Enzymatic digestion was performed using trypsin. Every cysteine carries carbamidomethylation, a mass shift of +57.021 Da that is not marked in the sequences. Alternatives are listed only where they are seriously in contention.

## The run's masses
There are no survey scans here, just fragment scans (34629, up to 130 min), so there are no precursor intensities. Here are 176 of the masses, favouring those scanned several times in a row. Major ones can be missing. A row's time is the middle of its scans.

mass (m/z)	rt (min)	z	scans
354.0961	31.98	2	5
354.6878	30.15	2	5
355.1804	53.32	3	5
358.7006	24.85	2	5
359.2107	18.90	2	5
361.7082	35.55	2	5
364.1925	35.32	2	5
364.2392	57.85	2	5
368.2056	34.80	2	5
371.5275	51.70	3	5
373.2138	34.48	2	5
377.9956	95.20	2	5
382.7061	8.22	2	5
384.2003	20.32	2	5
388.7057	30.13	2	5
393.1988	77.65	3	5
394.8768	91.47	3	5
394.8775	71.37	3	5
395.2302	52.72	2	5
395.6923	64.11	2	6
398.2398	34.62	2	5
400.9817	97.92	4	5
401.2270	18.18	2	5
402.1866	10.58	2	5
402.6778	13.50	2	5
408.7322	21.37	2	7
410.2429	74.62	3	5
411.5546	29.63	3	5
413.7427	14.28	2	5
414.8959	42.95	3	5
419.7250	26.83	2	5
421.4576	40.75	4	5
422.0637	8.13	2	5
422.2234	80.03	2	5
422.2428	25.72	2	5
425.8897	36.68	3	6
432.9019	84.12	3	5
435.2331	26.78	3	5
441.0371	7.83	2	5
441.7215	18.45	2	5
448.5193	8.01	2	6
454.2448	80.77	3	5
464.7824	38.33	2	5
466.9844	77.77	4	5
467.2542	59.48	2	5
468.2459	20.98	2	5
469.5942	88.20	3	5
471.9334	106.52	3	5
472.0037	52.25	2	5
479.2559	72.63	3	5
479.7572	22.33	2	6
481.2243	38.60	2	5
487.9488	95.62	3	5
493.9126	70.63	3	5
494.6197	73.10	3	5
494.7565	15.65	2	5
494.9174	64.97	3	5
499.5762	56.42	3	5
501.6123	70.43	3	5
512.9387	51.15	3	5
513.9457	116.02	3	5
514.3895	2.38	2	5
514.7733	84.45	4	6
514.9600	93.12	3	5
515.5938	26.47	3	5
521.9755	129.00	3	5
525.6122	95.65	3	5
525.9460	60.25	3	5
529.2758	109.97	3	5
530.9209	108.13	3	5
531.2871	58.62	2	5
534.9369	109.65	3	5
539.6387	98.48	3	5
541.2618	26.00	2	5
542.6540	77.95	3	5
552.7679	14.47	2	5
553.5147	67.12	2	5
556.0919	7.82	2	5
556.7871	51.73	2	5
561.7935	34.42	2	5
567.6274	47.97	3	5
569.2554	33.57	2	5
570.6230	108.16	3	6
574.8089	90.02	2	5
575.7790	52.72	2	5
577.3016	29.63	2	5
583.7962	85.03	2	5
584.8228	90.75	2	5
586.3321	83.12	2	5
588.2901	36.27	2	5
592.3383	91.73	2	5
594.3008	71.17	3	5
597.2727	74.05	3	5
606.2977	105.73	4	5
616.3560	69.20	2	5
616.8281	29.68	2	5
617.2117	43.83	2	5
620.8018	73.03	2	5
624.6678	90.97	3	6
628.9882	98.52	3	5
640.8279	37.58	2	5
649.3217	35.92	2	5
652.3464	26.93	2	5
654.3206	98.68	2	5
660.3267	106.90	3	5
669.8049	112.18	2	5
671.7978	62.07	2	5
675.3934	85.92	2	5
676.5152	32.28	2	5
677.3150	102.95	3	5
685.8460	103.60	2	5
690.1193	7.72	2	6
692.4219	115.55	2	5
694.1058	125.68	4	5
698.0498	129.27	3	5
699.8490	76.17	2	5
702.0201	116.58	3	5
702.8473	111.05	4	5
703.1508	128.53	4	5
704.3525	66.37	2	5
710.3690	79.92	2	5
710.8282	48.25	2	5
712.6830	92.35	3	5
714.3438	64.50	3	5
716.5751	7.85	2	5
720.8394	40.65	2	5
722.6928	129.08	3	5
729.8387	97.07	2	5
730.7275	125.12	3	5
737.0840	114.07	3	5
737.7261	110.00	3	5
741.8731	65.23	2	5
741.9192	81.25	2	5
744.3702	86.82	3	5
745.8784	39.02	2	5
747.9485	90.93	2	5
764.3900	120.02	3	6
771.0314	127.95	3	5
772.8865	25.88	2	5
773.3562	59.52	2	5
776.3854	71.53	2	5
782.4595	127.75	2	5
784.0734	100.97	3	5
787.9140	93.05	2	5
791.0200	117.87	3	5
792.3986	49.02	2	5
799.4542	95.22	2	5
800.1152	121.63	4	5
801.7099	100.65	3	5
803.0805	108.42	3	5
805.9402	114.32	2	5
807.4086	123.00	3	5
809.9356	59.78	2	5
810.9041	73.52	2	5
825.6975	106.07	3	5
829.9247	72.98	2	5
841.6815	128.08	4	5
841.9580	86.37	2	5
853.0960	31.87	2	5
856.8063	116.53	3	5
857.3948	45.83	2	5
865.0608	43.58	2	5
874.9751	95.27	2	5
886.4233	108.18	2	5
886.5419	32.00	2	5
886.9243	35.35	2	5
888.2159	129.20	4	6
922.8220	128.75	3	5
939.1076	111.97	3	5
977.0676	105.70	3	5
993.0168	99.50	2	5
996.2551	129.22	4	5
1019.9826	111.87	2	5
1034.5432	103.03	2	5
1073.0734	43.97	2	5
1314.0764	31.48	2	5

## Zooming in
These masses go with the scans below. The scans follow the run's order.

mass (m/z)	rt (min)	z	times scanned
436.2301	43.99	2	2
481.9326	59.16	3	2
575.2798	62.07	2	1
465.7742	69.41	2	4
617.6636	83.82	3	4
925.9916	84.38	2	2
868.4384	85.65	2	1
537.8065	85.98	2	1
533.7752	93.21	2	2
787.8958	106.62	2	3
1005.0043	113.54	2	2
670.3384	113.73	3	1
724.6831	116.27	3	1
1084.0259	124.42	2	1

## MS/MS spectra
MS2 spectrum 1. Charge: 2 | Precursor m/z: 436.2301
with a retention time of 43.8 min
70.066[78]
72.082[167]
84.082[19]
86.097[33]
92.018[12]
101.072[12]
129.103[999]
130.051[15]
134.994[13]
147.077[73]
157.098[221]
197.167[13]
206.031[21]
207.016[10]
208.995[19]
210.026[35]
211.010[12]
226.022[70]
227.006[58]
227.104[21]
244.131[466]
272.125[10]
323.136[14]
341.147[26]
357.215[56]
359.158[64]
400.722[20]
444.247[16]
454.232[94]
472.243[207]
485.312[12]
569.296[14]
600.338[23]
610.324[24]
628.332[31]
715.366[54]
Interpreted peaks:
ion	m/z
y1 +Q	147.077
y2 +P	244.131
y3 +L	357.215
y4 +K	485.312
y5 +D	600.338
y6 +D	715.366
b2 +GV	157.098
b3 +D	272.125
b6 +DKL	628.332
y1-NH3	130.051
y2-NH3	227.104
b6-H2O	610.324
a2	129.103
int. DDK	359.158
int. DDKL	472.243
immonium P	70.066
immonium V	72.082
immonium K-NH3	84.082
immonium L/I	86.097
immonium Q	101.072
Potential peptides: {"GVDDKLPQ": "99%"}

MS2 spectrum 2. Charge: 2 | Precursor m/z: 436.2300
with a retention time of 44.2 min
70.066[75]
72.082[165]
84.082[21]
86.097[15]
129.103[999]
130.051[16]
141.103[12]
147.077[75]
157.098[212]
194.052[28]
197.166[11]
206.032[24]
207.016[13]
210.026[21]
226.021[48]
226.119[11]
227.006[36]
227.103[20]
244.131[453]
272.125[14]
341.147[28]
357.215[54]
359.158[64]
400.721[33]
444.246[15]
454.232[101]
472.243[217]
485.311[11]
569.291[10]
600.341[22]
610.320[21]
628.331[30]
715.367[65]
Same precursor as scan 1 and at about the same time. Shared peaks include scan 1's b3, b6, y1, y2, y3, y4, y5 and y6.
Interpreted peaks:
ion	m/z
y1 +Q	147.077
y2 +P	244.131
y3 +L	357.215
y4 +K	485.311
y5 +D	600.341
y6 +D	715.367
b2 +GV	157.098
b3 +D	272.125
b6 +DKL	628.331
y1-NH3	130.051
y2-H2O	226.119
y2-NH3	227.103
b6-H2O	610.320
a2	129.103
int. DDK	359.158
int. DDKL	472.243
immonium P	70.066
immonium V	72.082
immonium K-NH3	84.082
immonium L/I	86.097
Potential peptides: {"GVDDKLPQ": "99%"}

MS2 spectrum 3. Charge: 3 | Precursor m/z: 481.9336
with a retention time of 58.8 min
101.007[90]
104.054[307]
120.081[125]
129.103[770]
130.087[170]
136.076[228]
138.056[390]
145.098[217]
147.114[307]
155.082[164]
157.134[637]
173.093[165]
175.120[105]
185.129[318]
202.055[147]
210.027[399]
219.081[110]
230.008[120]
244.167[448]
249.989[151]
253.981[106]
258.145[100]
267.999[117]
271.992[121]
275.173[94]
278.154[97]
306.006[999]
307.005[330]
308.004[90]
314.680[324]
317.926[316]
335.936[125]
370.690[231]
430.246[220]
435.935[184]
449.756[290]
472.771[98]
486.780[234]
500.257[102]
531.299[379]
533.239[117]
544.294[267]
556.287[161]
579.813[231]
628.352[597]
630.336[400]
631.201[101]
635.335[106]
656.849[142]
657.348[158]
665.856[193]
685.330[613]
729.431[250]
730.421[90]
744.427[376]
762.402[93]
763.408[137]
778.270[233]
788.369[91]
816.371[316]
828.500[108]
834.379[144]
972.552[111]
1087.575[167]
Interpreted peaks:
ion	m/z
y1 +K	147.114
y2 +P	244.167
y6	729.431
y7 +V	828.500
y9 +GS	972.552
y9++	486.780
y10 +D	1087.575
y10++	544.294
y11++ +A	579.813
y12++ +T	630.336
y13++ +A	665.856
b2 +LA	185.129
y1-H2O	129.103
y1-NH3	130.087
y8-NH3++	449.756
y13-H2O++	656.849
y13-NH3++	657.348
a2	157.134
Potential peptides: {"LATADGSVSLREPK": "99%"}

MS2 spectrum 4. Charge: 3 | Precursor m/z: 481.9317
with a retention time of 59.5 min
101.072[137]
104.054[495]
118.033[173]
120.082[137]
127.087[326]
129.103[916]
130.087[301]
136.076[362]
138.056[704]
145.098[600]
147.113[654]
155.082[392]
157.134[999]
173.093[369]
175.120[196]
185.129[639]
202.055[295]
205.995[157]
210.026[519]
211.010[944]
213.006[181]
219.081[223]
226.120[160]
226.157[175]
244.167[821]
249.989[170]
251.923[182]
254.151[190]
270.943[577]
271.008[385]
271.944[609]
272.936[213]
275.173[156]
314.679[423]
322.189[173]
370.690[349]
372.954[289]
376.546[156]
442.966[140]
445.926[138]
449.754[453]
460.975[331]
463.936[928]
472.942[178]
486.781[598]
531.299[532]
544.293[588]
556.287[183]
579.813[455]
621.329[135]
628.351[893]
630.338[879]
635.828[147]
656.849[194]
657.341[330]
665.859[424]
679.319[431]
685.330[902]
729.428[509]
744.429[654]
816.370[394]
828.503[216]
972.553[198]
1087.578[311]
Same precursor as scan 3. The peaks in common include scan 3's y7, y9, y9++, y10, y10++, y11++, y12++ and y13++.
Interpreted peaks:
ion	m/z
y1 +K	147.113
y2 +P	244.167
y6	729.428
y7 +V	828.503
y9 +GS	972.553
y9++	486.781
y10 +D	1087.578
y10++	544.293
y11++ +A	579.813
y12++ +T	630.338
y13++ +A	665.859
b2 +LA	185.129
y1-H2O	129.103
y1-NH3	130.087
y2-H2O	226.157
y8-NH3++	449.754
y12-H2O++	621.329
y13-H2O++	656.849
y13-NH3++	657.341
a2	157.134
Potential peptides: {"LATADGSVSLREPK": "99%"}

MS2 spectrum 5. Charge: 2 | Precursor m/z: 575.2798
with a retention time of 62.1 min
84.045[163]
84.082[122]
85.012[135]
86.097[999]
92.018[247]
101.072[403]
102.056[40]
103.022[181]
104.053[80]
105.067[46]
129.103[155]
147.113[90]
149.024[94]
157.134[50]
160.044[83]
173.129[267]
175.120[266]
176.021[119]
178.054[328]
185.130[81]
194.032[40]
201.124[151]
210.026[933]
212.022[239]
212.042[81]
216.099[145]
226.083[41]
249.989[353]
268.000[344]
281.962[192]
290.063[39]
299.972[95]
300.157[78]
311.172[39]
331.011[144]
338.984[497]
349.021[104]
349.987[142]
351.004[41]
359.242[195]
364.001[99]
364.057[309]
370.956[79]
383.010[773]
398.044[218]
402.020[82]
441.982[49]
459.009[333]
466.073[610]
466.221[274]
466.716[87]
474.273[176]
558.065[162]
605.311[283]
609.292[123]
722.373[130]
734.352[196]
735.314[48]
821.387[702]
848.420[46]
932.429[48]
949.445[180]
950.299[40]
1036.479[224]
Interpreted peaks:
ion	m/z
y1 +R	175.120
y3 +AL	359.242
y4 +D	474.273
y5 +M	605.311
y6 +E	734.352
y7 +S	821.387
y8 +Q	949.445
y9 +S	1036.479
b2 +LS	201.124
y8-H2O++	466.221
y8-NH3++	466.716
b3-H2O	311.172
a2	173.129
int. DAL	300.157
immonium E-H2O	84.045
immonium L/I	86.097
immonium Q	101.072
immonium E	102.056
immonium M	104.053
Potential peptides: {"LSQSEMDALR": "99%"}

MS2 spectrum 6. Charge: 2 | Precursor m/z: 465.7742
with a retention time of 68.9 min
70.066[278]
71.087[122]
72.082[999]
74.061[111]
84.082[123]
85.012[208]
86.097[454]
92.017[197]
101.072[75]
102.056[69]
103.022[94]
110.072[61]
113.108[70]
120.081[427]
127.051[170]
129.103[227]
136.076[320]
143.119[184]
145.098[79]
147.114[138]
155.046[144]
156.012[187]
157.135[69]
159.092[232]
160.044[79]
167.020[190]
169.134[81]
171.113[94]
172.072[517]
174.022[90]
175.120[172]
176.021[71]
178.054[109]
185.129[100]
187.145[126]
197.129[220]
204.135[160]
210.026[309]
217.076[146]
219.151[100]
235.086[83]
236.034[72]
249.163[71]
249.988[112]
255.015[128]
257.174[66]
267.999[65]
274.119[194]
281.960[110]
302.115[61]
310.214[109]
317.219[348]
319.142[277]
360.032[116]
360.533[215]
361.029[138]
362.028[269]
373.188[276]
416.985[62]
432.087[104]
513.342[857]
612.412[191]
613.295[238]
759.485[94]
Interpreted peaks:
ion	m/z
y1 +K	147.114
y2 +G	204.135
y3 +I	317.219
y5 +PV	513.342
y5++	257.174
y6 +V	612.412
y7 +F	759.485
b2 +GN	172.072
b3 +F	319.142
y1-H2O	129.103
b2-NH3	155.046
b3-NH3	302.115
int. IG-CO	143.119
int. VP-CO	169.134
int. IG	171.113
int. VP	197.129
int. PVI	310.214
immonium P	70.066
immonium V	72.082
immonium K-NH3	84.082
immonium L/I	86.097
immonium F	120.081
Potential peptides: {"GNFVPVIGK": "99%"}

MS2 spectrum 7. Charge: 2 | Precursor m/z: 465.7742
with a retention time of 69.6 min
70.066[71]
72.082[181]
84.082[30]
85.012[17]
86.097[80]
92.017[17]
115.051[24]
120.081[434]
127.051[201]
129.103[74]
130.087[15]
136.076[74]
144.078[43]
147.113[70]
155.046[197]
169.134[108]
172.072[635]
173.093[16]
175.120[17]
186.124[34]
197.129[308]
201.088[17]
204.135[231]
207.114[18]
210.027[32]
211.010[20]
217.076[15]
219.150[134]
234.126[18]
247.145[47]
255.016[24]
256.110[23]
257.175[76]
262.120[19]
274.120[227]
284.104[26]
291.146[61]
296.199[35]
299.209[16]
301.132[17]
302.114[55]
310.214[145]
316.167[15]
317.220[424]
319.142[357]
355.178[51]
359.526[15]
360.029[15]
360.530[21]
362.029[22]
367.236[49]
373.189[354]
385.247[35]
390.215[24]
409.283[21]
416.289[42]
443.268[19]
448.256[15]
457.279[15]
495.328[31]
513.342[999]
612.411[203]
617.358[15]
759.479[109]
Same precursor as scan 6. Recurring here: scan 6's b3, y1, y2, y3, y5, y5++, y6 and y7.
Interpreted peaks:
ion	m/z
y1 +K	147.113
y2 +G	204.135
y3 +I	317.220
y4 +V	416.289
y5 +P	513.342
y5++	257.175
y6 +V	612.411
y7 +F	759.479
b2 +GN	172.072
b3 +F	319.142
y1-H2O	129.103
y1-NH3	130.087
y2-H2O	186.124
y3-H2O	299.209
b2-NH3	155.046
b3-H2O	301.132
b3-NH3	302.114
a2	144.078
a3	291.146
int. VP-CO	169.134
int. VP	197.129
int. FV-CO	219.150
int. NF-CO	234.126
int. FV	247.145
int. NF	262.120
int. VPV	296.199
int. PVI	310.214
int. PVIG	367.236
int. VPVI	409.283
int. FVPV	443.268
immonium P	70.066
immonium V	72.082
immonium K-NH3	84.082
immonium L/I	86.097
immonium F	120.081
Potential peptides: {"GNFVPVIGK": "99%"}

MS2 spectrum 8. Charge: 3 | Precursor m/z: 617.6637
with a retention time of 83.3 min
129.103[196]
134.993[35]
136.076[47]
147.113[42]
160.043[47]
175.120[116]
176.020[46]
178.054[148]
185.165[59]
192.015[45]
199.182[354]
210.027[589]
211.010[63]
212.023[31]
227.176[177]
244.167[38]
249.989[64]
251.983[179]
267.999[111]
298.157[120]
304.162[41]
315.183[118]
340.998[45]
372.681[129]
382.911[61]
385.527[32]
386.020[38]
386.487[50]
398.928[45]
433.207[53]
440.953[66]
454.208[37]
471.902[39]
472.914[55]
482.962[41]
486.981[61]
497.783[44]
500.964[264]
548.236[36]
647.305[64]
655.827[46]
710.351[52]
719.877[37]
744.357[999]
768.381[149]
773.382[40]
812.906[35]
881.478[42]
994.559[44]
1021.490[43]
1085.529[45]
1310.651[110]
Interpreted peaks:
ion	m/z
y1 +R	175.120
y2 +E	304.162
y3 +E	433.207
y4 +D	548.236
y5 +V	647.305
y6 +P	744.357
y6++	372.681
y9 +NNI	1085.529
y11 +PQ	1310.651
y11++	655.827
y12++ +K	719.877
y13++ +W	812.906
b2 +II	227.176
b8	994.559
b8++	497.783
a2	199.182
int. WK	315.183
int. PQNN	454.208
Potential peptides: {"IIWKPQNNIPVDEER": "99%"}

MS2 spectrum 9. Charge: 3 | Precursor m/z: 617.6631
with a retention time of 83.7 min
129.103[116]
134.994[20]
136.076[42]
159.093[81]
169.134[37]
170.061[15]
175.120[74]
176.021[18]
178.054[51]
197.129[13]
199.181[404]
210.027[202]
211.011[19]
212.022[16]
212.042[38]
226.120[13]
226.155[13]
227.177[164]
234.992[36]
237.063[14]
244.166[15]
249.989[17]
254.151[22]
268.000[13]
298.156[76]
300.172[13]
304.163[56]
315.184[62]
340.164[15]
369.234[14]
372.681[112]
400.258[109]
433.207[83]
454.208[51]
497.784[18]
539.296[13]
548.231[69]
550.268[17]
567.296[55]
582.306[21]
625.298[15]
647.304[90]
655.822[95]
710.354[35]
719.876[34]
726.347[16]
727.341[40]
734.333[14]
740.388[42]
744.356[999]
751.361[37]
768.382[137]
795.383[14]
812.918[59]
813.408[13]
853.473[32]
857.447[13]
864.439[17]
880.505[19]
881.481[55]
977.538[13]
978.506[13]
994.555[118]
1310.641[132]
Same precursor as scan 8 and at about the same time. Shared peaks include scan 8's y4, y5, y6, y6++, y11, y11++, y12++ and y13++.
Interpreted peaks:
ion	m/z
y1 +R	175.120
y2 +E	304.163
y3 +E	433.207
y4 +D	548.231
y5 +V	647.304
y6 +P	744.356
y6++	372.681
y7 +I	857.447
y11	1310.641
y11++	655.822
y12++ +K	719.876
y13++ +W	812.918
b2 +II	227.177
b7	880.505
b8 +N	994.555
b8++	497.784
y6-H2O	726.347
y6-NH3	727.341
b8-NH3	977.538
a2	199.181
int. PV-CO	169.134
int. PV	197.129
int. PQ	226.120
int. KP	226.155
int. IW	300.172
int. WK	315.184
int. PQN	340.164
int. PQNN	454.208
int. PQNNI	567.296
immonium W	159.093
Potential peptides: {"IIWKPQNNIPVDEER": "99%"}

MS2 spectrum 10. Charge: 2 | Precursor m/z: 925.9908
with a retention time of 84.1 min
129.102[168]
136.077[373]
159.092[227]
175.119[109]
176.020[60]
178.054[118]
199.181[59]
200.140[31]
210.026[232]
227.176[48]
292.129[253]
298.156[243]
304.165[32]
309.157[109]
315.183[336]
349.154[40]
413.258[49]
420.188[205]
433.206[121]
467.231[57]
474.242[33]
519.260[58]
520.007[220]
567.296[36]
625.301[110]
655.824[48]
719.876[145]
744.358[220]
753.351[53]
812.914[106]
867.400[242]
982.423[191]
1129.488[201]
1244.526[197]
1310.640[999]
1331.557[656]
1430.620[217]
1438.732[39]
Same neutral mass as scan 9, in a different charge state and at about the same time. Shared peaks include that scan's y1, y2, y3, y6, y11, y11++, y12++ and y13++.
Interpreted peaks:
ion	m/z
y1 +R	175.119
y2 +E	304.165
y3 +E	433.206
y6 +PVD	744.358
y11	1310.640
y11++	655.824
y12 +K	1438.732
y12++	719.876
y13++ +W	812.914
b2 +II	227.176
b3 +W	413.258
a2	199.181
int. PQNNI	567.296
immonium W	159.092
Potential peptides: {"IIWKPQNNIPVDEER": "99%"}
Probable second peptide in the scan: AGYQVSDFDNGASAYER, charge 2, m/z 925.40; its peaks: b3 292.129, b4 420.188, y3 467.231, b5 519.260, y5 625.301, y8 867.400, y9 982.423, y11 1244.526, y12 1331.557, y13 1430.620

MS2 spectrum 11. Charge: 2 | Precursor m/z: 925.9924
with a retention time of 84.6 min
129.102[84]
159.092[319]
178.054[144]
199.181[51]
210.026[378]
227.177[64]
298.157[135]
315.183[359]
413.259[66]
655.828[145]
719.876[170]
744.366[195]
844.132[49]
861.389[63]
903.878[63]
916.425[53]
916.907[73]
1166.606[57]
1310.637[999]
Same neutral mass as scan 8, at another charge. Recurring here: that scan's b2, y6, y11, y11++ and y12++.
Interpreted peaks:
ion	m/z
y6	744.366
y11	1310.637
y11++	655.828
y12++ +K	719.876
b2 +II	227.177
b3 +W	413.259
a2	199.181
int. WK	315.183
immonium W	159.092
Potential peptides: {"IIWKPQNNIPVDEER": "90%"}

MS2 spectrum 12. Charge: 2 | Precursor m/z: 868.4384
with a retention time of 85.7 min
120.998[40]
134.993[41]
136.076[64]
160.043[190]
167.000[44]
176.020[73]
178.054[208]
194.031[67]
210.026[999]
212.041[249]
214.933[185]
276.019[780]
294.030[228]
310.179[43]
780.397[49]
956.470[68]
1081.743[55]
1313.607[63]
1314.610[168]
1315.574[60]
Interpreted peaks:
ion	m/z
y2 +YK	310.179
y6	780.397
b9	956.470
b12 +PME	1313.607
immonium Y	136.076
Potential peptides: {"DGRIEQVGTPMELYK": "60%"}

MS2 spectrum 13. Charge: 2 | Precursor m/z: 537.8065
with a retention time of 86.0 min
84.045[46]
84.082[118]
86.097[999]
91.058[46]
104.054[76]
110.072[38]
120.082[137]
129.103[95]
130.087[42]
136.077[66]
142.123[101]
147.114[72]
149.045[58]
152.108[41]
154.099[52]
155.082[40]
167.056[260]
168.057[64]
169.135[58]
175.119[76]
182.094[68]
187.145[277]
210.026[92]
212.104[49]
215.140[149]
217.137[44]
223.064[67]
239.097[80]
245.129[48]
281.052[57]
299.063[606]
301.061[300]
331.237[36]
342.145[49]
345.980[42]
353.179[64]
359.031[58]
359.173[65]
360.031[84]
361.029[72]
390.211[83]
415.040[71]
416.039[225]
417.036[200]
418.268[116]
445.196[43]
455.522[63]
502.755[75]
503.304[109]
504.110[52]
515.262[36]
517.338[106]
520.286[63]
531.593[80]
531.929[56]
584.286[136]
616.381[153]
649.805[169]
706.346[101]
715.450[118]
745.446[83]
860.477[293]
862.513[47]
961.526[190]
Interpreted peaks:
ion	m/z
y1 +K	147.114
y3 +AL	331.237
y4 +S	418.268
y5 +V	517.338
y7 +DI	745.446
y8 +D	860.477
y9 +T	961.526
b2 +LT	215.140
b4 +DD	445.196
y1-H2O	129.103
y1-NH3	130.087
a2	187.145
immonium K-NH3	84.082
immonium L/I	86.097
Potential peptides: {"LTDDIVSALK": "99%"}

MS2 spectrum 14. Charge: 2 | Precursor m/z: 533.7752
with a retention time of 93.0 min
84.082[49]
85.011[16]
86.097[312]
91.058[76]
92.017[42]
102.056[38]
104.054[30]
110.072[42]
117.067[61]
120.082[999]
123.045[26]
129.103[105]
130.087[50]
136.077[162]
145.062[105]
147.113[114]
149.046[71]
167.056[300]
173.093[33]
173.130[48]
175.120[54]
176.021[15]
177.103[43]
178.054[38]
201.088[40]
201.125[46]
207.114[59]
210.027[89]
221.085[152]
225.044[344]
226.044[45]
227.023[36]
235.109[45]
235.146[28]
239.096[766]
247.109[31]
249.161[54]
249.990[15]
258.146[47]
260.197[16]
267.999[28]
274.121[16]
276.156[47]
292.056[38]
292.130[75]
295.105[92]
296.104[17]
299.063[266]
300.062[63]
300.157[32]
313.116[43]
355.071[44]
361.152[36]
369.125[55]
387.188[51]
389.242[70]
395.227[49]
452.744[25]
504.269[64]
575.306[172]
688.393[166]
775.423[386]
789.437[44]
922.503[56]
Interpreted peaks:
ion	m/z
y1 +K	147.113
y2 +E	276.156
y3 +L	389.242
y4 +D	504.269
y5 +A	575.306
y6 +L	688.393
y7 +S	775.423
b2 +SG	145.062
b3 +F	292.130
y1-H2O	129.103
y1-NH3	130.087
y2-H2O	258.146
y8-H2O++	452.744
b3-H2O	274.121
b4-H2O	361.152
a2	117.067
int. SL-CO	173.130
int. SL	201.125
int. FS-CO	207.114
int. FS	235.109
int. LAD	300.157
int. SLAD	387.188
immonium K-NH3	84.082
immonium L/I	86.097
immonium E	102.056
immonium F	120.082
Potential peptides: {"SGFSLADLEK": "99%"}

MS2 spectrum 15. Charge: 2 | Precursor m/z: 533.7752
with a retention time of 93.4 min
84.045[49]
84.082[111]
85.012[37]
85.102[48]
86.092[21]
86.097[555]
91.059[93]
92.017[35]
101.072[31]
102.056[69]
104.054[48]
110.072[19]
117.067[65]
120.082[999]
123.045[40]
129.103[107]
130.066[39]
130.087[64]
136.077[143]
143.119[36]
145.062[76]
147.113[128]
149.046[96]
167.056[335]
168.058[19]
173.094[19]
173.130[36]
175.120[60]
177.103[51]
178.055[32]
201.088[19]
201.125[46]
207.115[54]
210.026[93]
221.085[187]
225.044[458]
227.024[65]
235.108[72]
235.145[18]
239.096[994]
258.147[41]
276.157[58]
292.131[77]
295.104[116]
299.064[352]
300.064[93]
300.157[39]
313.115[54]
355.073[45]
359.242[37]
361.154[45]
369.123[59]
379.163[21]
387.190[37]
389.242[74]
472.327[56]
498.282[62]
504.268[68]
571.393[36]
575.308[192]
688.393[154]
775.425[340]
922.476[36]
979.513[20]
The same precursor as scan 14 and at about the same time. Recurring here: that scan's b3, y1, y2, y3, y4, y5, y6 and y7.
Interpreted peaks:
ion	m/z
y1 +K	147.113
y2 +E	276.157
y3 +L	389.242
y4 +D	504.268
y5 +A	575.308
y6 +L	688.393
y7 +S	775.425
y9 +GF	979.513
b2 +SG	145.062
b3 +F	292.131
b4 +S	379.163
y1-H2O	129.103
y1-NH3	130.087
y2-H2O	258.147
b4-H2O	361.154
a2	117.067
int. LAD	300.157
int. SLAD	387.190
immonium E-H2O	84.045
immonium K-NH3	84.082
immonium L/I	86.097
immonium E	102.056
immonium F	120.082
Potential peptides: {"SGFSLADLEK": "99%"}
Probable second peptide in the scan: RVNQLTDAEVLAIR, charge 3, m/z 533.31; its peaks: y1 175.120, y3 359.242, y4 472.327, b4 498.282, y5 571.393

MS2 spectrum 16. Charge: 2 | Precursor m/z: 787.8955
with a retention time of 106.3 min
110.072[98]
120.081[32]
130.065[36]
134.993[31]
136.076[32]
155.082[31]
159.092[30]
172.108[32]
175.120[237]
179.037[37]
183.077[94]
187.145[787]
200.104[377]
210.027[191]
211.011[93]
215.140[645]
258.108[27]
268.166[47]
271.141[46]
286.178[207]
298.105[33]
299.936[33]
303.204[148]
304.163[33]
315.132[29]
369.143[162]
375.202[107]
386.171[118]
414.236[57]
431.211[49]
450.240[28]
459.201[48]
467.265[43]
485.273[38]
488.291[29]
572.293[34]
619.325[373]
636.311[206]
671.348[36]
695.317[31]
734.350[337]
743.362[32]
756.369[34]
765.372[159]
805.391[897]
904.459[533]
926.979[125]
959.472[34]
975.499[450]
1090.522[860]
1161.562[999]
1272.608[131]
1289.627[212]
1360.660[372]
Interpreted peaks:
ion	m/z
y1 +R	175.120
y2 +E	304.163
y3 +A	375.202
y4 +L	488.291
y5 +M	619.325
y6 +D	734.350
y7 +A	805.391
y8 +V	904.459
y9 +A	975.499
y10 +D	1090.522
y11 +A	1161.562
y12 +Q	1289.627
y13 +A	1360.660
b2 +TL	215.140
b3 +A	286.178
b4 +Q	414.236
b5 +A	485.273
b7 +DA	671.348
y12-NH3	1272.608
y12-H2O++	636.311
b3-H2O	268.166
b5-H2O	467.265
a2	187.145
int. AQ-CO	172.108
int. AQ	200.104
int. ADA	258.108
int. AQA	271.141
int. QAD	315.132
int. AQAD	386.171
Potential peptides: {"TLAQADAVADMLAER": "99%"}

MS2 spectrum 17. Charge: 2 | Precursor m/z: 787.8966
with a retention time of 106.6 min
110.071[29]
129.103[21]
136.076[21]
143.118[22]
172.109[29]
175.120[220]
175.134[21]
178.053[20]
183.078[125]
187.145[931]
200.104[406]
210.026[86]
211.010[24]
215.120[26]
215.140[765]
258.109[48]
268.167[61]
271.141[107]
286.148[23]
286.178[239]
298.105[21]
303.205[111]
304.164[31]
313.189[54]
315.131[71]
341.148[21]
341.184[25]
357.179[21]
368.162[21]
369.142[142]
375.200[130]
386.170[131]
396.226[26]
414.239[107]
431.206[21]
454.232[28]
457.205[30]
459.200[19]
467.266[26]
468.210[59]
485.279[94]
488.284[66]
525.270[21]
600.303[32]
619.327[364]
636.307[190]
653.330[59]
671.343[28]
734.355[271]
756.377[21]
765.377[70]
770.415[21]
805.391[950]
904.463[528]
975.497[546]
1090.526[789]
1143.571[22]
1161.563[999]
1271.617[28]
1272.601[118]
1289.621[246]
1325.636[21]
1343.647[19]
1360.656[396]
Same precursor as scan 16 and at about the same time. Shared peaks include that scan's y6, y7, y8, y9, y10, y11, y12 and y13.
Interpreted peaks:
ion	m/z
y1 +R	175.120
y2 +E	304.164
y3 +A	375.200
y4 +L	488.284
y5 +M	619.327
y6 +D	734.355
y7 +A	805.391
y8 +V	904.463
y9 +A	975.497
y10 +D	1090.526
y11 +A	1161.563
y12 +Q	1289.621
y13 +A	1360.656
b2 +TL	215.140
b3 +A	286.178
b4 +Q	414.239
b5 +A	485.279
b6 +D	600.303
b7 +A	671.343
b8 +V	770.415
y12-NH3	1272.601
y12-H2O++	636.307
y13-NH3	1343.647
b3-H2O	268.167
b4-H2O	396.226
b5-H2O	467.266
b7-H2O	653.330
a2	187.145
int. AQ-CO	172.109
int. AQ	200.104
int. ADA	258.109
int. AQA	271.141
int. LAQ	313.189
int. QAD	315.131
int. ADAV	357.179
int. AQAD	386.170
Potential peptides: {"TLAQADAVADMLAER": "99%"}

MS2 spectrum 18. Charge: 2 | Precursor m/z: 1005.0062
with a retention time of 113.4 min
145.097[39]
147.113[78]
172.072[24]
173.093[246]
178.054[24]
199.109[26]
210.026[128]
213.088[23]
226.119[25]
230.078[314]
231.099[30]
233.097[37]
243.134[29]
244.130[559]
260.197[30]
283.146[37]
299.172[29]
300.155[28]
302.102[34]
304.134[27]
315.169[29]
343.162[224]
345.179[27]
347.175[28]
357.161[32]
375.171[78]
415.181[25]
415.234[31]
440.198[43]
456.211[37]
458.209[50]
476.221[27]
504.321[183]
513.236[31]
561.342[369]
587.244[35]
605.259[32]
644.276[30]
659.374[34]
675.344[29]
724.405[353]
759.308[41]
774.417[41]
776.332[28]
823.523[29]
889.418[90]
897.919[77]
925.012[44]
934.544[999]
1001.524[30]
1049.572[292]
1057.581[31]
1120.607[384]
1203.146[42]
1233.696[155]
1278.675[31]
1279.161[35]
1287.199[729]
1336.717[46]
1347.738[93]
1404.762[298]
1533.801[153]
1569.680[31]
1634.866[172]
Interpreted peaks:
ion	m/z
y1 +K	147.113
y2 +L	260.197
y4 +PF	504.321
y5 +G	561.342
y6 +Y	724.405
y8 +PI	934.544
y9 +D	1049.572
y10 +A	1120.607
y11 +L	1233.696
y12 +N	1347.738
y13 +G	1404.762
y14 +E	1533.801
y15 +T	1634.866
b2 +TA	173.093
b3 +A	244.130
b4 +M	375.171
b5 +T	476.221
b6 +E	605.259
b8 +GN	776.332
b9 +L	889.418
b3-H2O	226.119
b4-H2O	357.161
b5-H2O	458.209
b7-H2O	644.276
b8-NH3	759.308
a2	145.097
a4	347.175
int. GN	172.072
int. DP	213.088
int. TE	231.099
int. MT	233.097
int. NLA	299.172
int. LAD	300.155
int. AMT	304.134
int. GPFL	415.234
Potential peptides: {"TAAMTEGNLADPIYGPFLK": "99%"}

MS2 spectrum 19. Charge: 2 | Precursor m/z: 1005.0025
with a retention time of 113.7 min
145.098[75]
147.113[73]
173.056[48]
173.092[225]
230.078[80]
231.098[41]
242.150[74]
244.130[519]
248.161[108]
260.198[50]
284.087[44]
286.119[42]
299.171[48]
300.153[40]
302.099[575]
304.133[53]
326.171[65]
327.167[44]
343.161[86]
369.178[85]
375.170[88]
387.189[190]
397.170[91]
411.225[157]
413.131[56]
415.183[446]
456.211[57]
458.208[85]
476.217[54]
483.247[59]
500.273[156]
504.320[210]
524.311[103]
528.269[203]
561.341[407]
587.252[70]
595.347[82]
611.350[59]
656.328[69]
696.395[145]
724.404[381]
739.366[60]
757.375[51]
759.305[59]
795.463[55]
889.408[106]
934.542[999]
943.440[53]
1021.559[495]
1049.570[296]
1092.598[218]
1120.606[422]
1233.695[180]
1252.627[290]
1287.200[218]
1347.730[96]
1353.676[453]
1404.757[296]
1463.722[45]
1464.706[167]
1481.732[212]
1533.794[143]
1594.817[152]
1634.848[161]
Same precursor as scan 18 and at about the same time. Recurring here: scan 18's y8, y9, y10, y11, y12, y13, y14 and y15.
Interpreted peaks:
ion	m/z
y1 +K	147.113
y2 +L	260.198
y4 +PF	504.320
y5 +G	561.341
y6 +Y	724.404
y8 +PI	934.542
y9 +D	1049.570
y10 +A	1120.606
y11 +L	1233.695
y12 +N	1347.730
y13 +G	1404.757
y14 +E	1533.794
y15 +T	1634.848
b2 +TA	173.092
b3 +A	244.130
b4 +M	375.170
b5 +T	476.217
b9	889.408
b5-H2O	458.208
b6-H2O	587.252
b8-NH3	759.305
a2	145.098
int. TE	231.098
int. NLA	299.171
int. LAD	300.153
int. AMT	304.133
int. DPI	326.171
Potential peptides: {"TAAMTEGNLADPIYGPFLK": "99%"}

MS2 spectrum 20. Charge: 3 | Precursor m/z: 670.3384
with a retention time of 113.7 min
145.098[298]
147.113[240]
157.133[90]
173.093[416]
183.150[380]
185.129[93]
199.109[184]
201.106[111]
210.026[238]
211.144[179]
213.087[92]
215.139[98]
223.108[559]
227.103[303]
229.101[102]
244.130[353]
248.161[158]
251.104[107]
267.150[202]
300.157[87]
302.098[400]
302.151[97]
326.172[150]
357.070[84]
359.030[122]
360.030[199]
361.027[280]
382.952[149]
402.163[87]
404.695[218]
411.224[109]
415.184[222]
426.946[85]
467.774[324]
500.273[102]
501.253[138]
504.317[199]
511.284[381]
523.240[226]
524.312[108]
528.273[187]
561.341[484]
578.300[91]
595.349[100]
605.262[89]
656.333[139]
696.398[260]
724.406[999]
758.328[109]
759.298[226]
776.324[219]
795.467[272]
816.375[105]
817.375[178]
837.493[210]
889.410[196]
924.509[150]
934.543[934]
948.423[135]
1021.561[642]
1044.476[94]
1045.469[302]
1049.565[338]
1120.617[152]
The same neutral mass as scan 19, at another charge and at about the same time. The peaks in common include that scan's b9, y1, y4, y5, y6, y8, y9 and y10.
Interpreted peaks:
ion	m/z
y1 +K	147.113
y4 +PFL	504.317
y5 +G	561.341
y6 +Y	724.406
y7 +I	837.493
y8 +P	934.543
y8++	467.774
y9 +D	1049.565
y10 +A	1120.617
b2 +TA	173.093
b3 +A	244.130
b6 +MTE	605.262
b8 +GN	776.324
b9 +L	889.410
b8-NH3	759.298
a2	145.098
int. LAD	300.157
int. GPF	302.151
int. DPI	326.172
int. TEGN	402.163
Potential peptides: {"TAAMTEGNLADPIYGPFLK": "99%"}

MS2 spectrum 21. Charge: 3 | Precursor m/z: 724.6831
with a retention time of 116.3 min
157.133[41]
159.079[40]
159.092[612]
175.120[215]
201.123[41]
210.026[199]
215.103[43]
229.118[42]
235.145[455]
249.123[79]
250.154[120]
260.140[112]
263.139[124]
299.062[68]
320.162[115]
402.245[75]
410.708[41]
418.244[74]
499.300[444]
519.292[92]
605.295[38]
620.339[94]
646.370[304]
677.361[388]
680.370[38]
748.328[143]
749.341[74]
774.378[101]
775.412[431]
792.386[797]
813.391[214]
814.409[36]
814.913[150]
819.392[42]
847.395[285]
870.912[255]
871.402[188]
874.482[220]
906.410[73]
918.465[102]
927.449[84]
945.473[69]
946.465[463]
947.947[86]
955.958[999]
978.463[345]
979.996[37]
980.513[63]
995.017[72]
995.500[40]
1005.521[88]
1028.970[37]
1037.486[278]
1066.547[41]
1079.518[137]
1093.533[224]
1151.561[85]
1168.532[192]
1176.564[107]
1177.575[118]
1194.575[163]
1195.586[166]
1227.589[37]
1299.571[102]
Interpreted peaks:
ion	m/z
y1 +R	175.120
y4 +SGV	418.244
y5 +T	519.292
y6 +T	620.339
y7 +G	677.361
y8 +N(deam)	792.386
y9 +W	978.463
y10 +T	1079.518
b2 +VD	215.103
b6	748.328
b7 +V	847.395
b8 +V	946.465
b9 +F	1093.533
b10 +T	1194.575
y8-H2O	774.378
b10-H2O	1176.564
a8	918.465
immonium W	159.092
b10-H2O isotope	1177.575
b10 isotope	1195.586
Potential peptides: {"VDFDRDVVFTWN(deam)GTTSGVR": "99%"}

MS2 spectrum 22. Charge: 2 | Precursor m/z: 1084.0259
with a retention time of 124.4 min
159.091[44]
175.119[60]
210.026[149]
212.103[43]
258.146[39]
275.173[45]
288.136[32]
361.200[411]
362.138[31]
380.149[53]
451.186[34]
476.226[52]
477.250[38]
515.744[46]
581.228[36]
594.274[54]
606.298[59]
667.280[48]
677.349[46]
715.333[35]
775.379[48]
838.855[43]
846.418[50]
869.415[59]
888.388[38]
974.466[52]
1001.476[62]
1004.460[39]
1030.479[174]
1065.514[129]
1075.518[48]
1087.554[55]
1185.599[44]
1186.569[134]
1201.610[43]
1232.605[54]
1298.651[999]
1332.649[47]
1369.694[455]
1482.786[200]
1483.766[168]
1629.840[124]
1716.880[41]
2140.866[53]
Interpreted peaks:
ion	m/z
y1 +R	175.119
y2 +W	361.200
y3 +D	476.226
y6 +ALD	775.379
y7 +A	846.418
y8 +Q	974.466
y9 +L	1087.554
y10 +N	1201.610
y11 +P	1298.651
y12 +A	1369.694
y13 +L	1482.786
y14 +F	1629.840
y15 +S	1716.880
b3 +YTD	380.149
b4 +A	451.186
b8	869.415
b3-H2O	362.138
b6-H2O	667.280
parent-NH3++	1075.518
int. PN	212.103
immonium W	159.091
Potential peptides: {"YTDASFLAPNLQAALDDWR": "99%"}

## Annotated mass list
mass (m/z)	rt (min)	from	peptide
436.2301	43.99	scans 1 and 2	GVDDKLPQ
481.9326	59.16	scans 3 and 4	LATADGSVSLREPK
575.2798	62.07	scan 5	LSQSEMDALR
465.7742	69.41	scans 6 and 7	GNFVPVIGK
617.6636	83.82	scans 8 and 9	IIWKPQNNIPVDEER
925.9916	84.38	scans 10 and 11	IIWKPQNNIPVDEER
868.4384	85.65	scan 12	DGRIEQVGTPMELYK (uncertain)
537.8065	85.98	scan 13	LTDDIVSALK
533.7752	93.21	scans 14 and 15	SGFSLADLEK
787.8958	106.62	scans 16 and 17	TLAQADAVADMLAER
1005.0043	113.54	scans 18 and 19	TAAMTEGNLADPIYGPFLK
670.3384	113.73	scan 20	TAAMTEGNLADPIYGPFLK
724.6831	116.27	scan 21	VDFDRDVVFTWN(deam)GTTSGVR
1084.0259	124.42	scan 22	YTDASFLAPNLQAALDDWR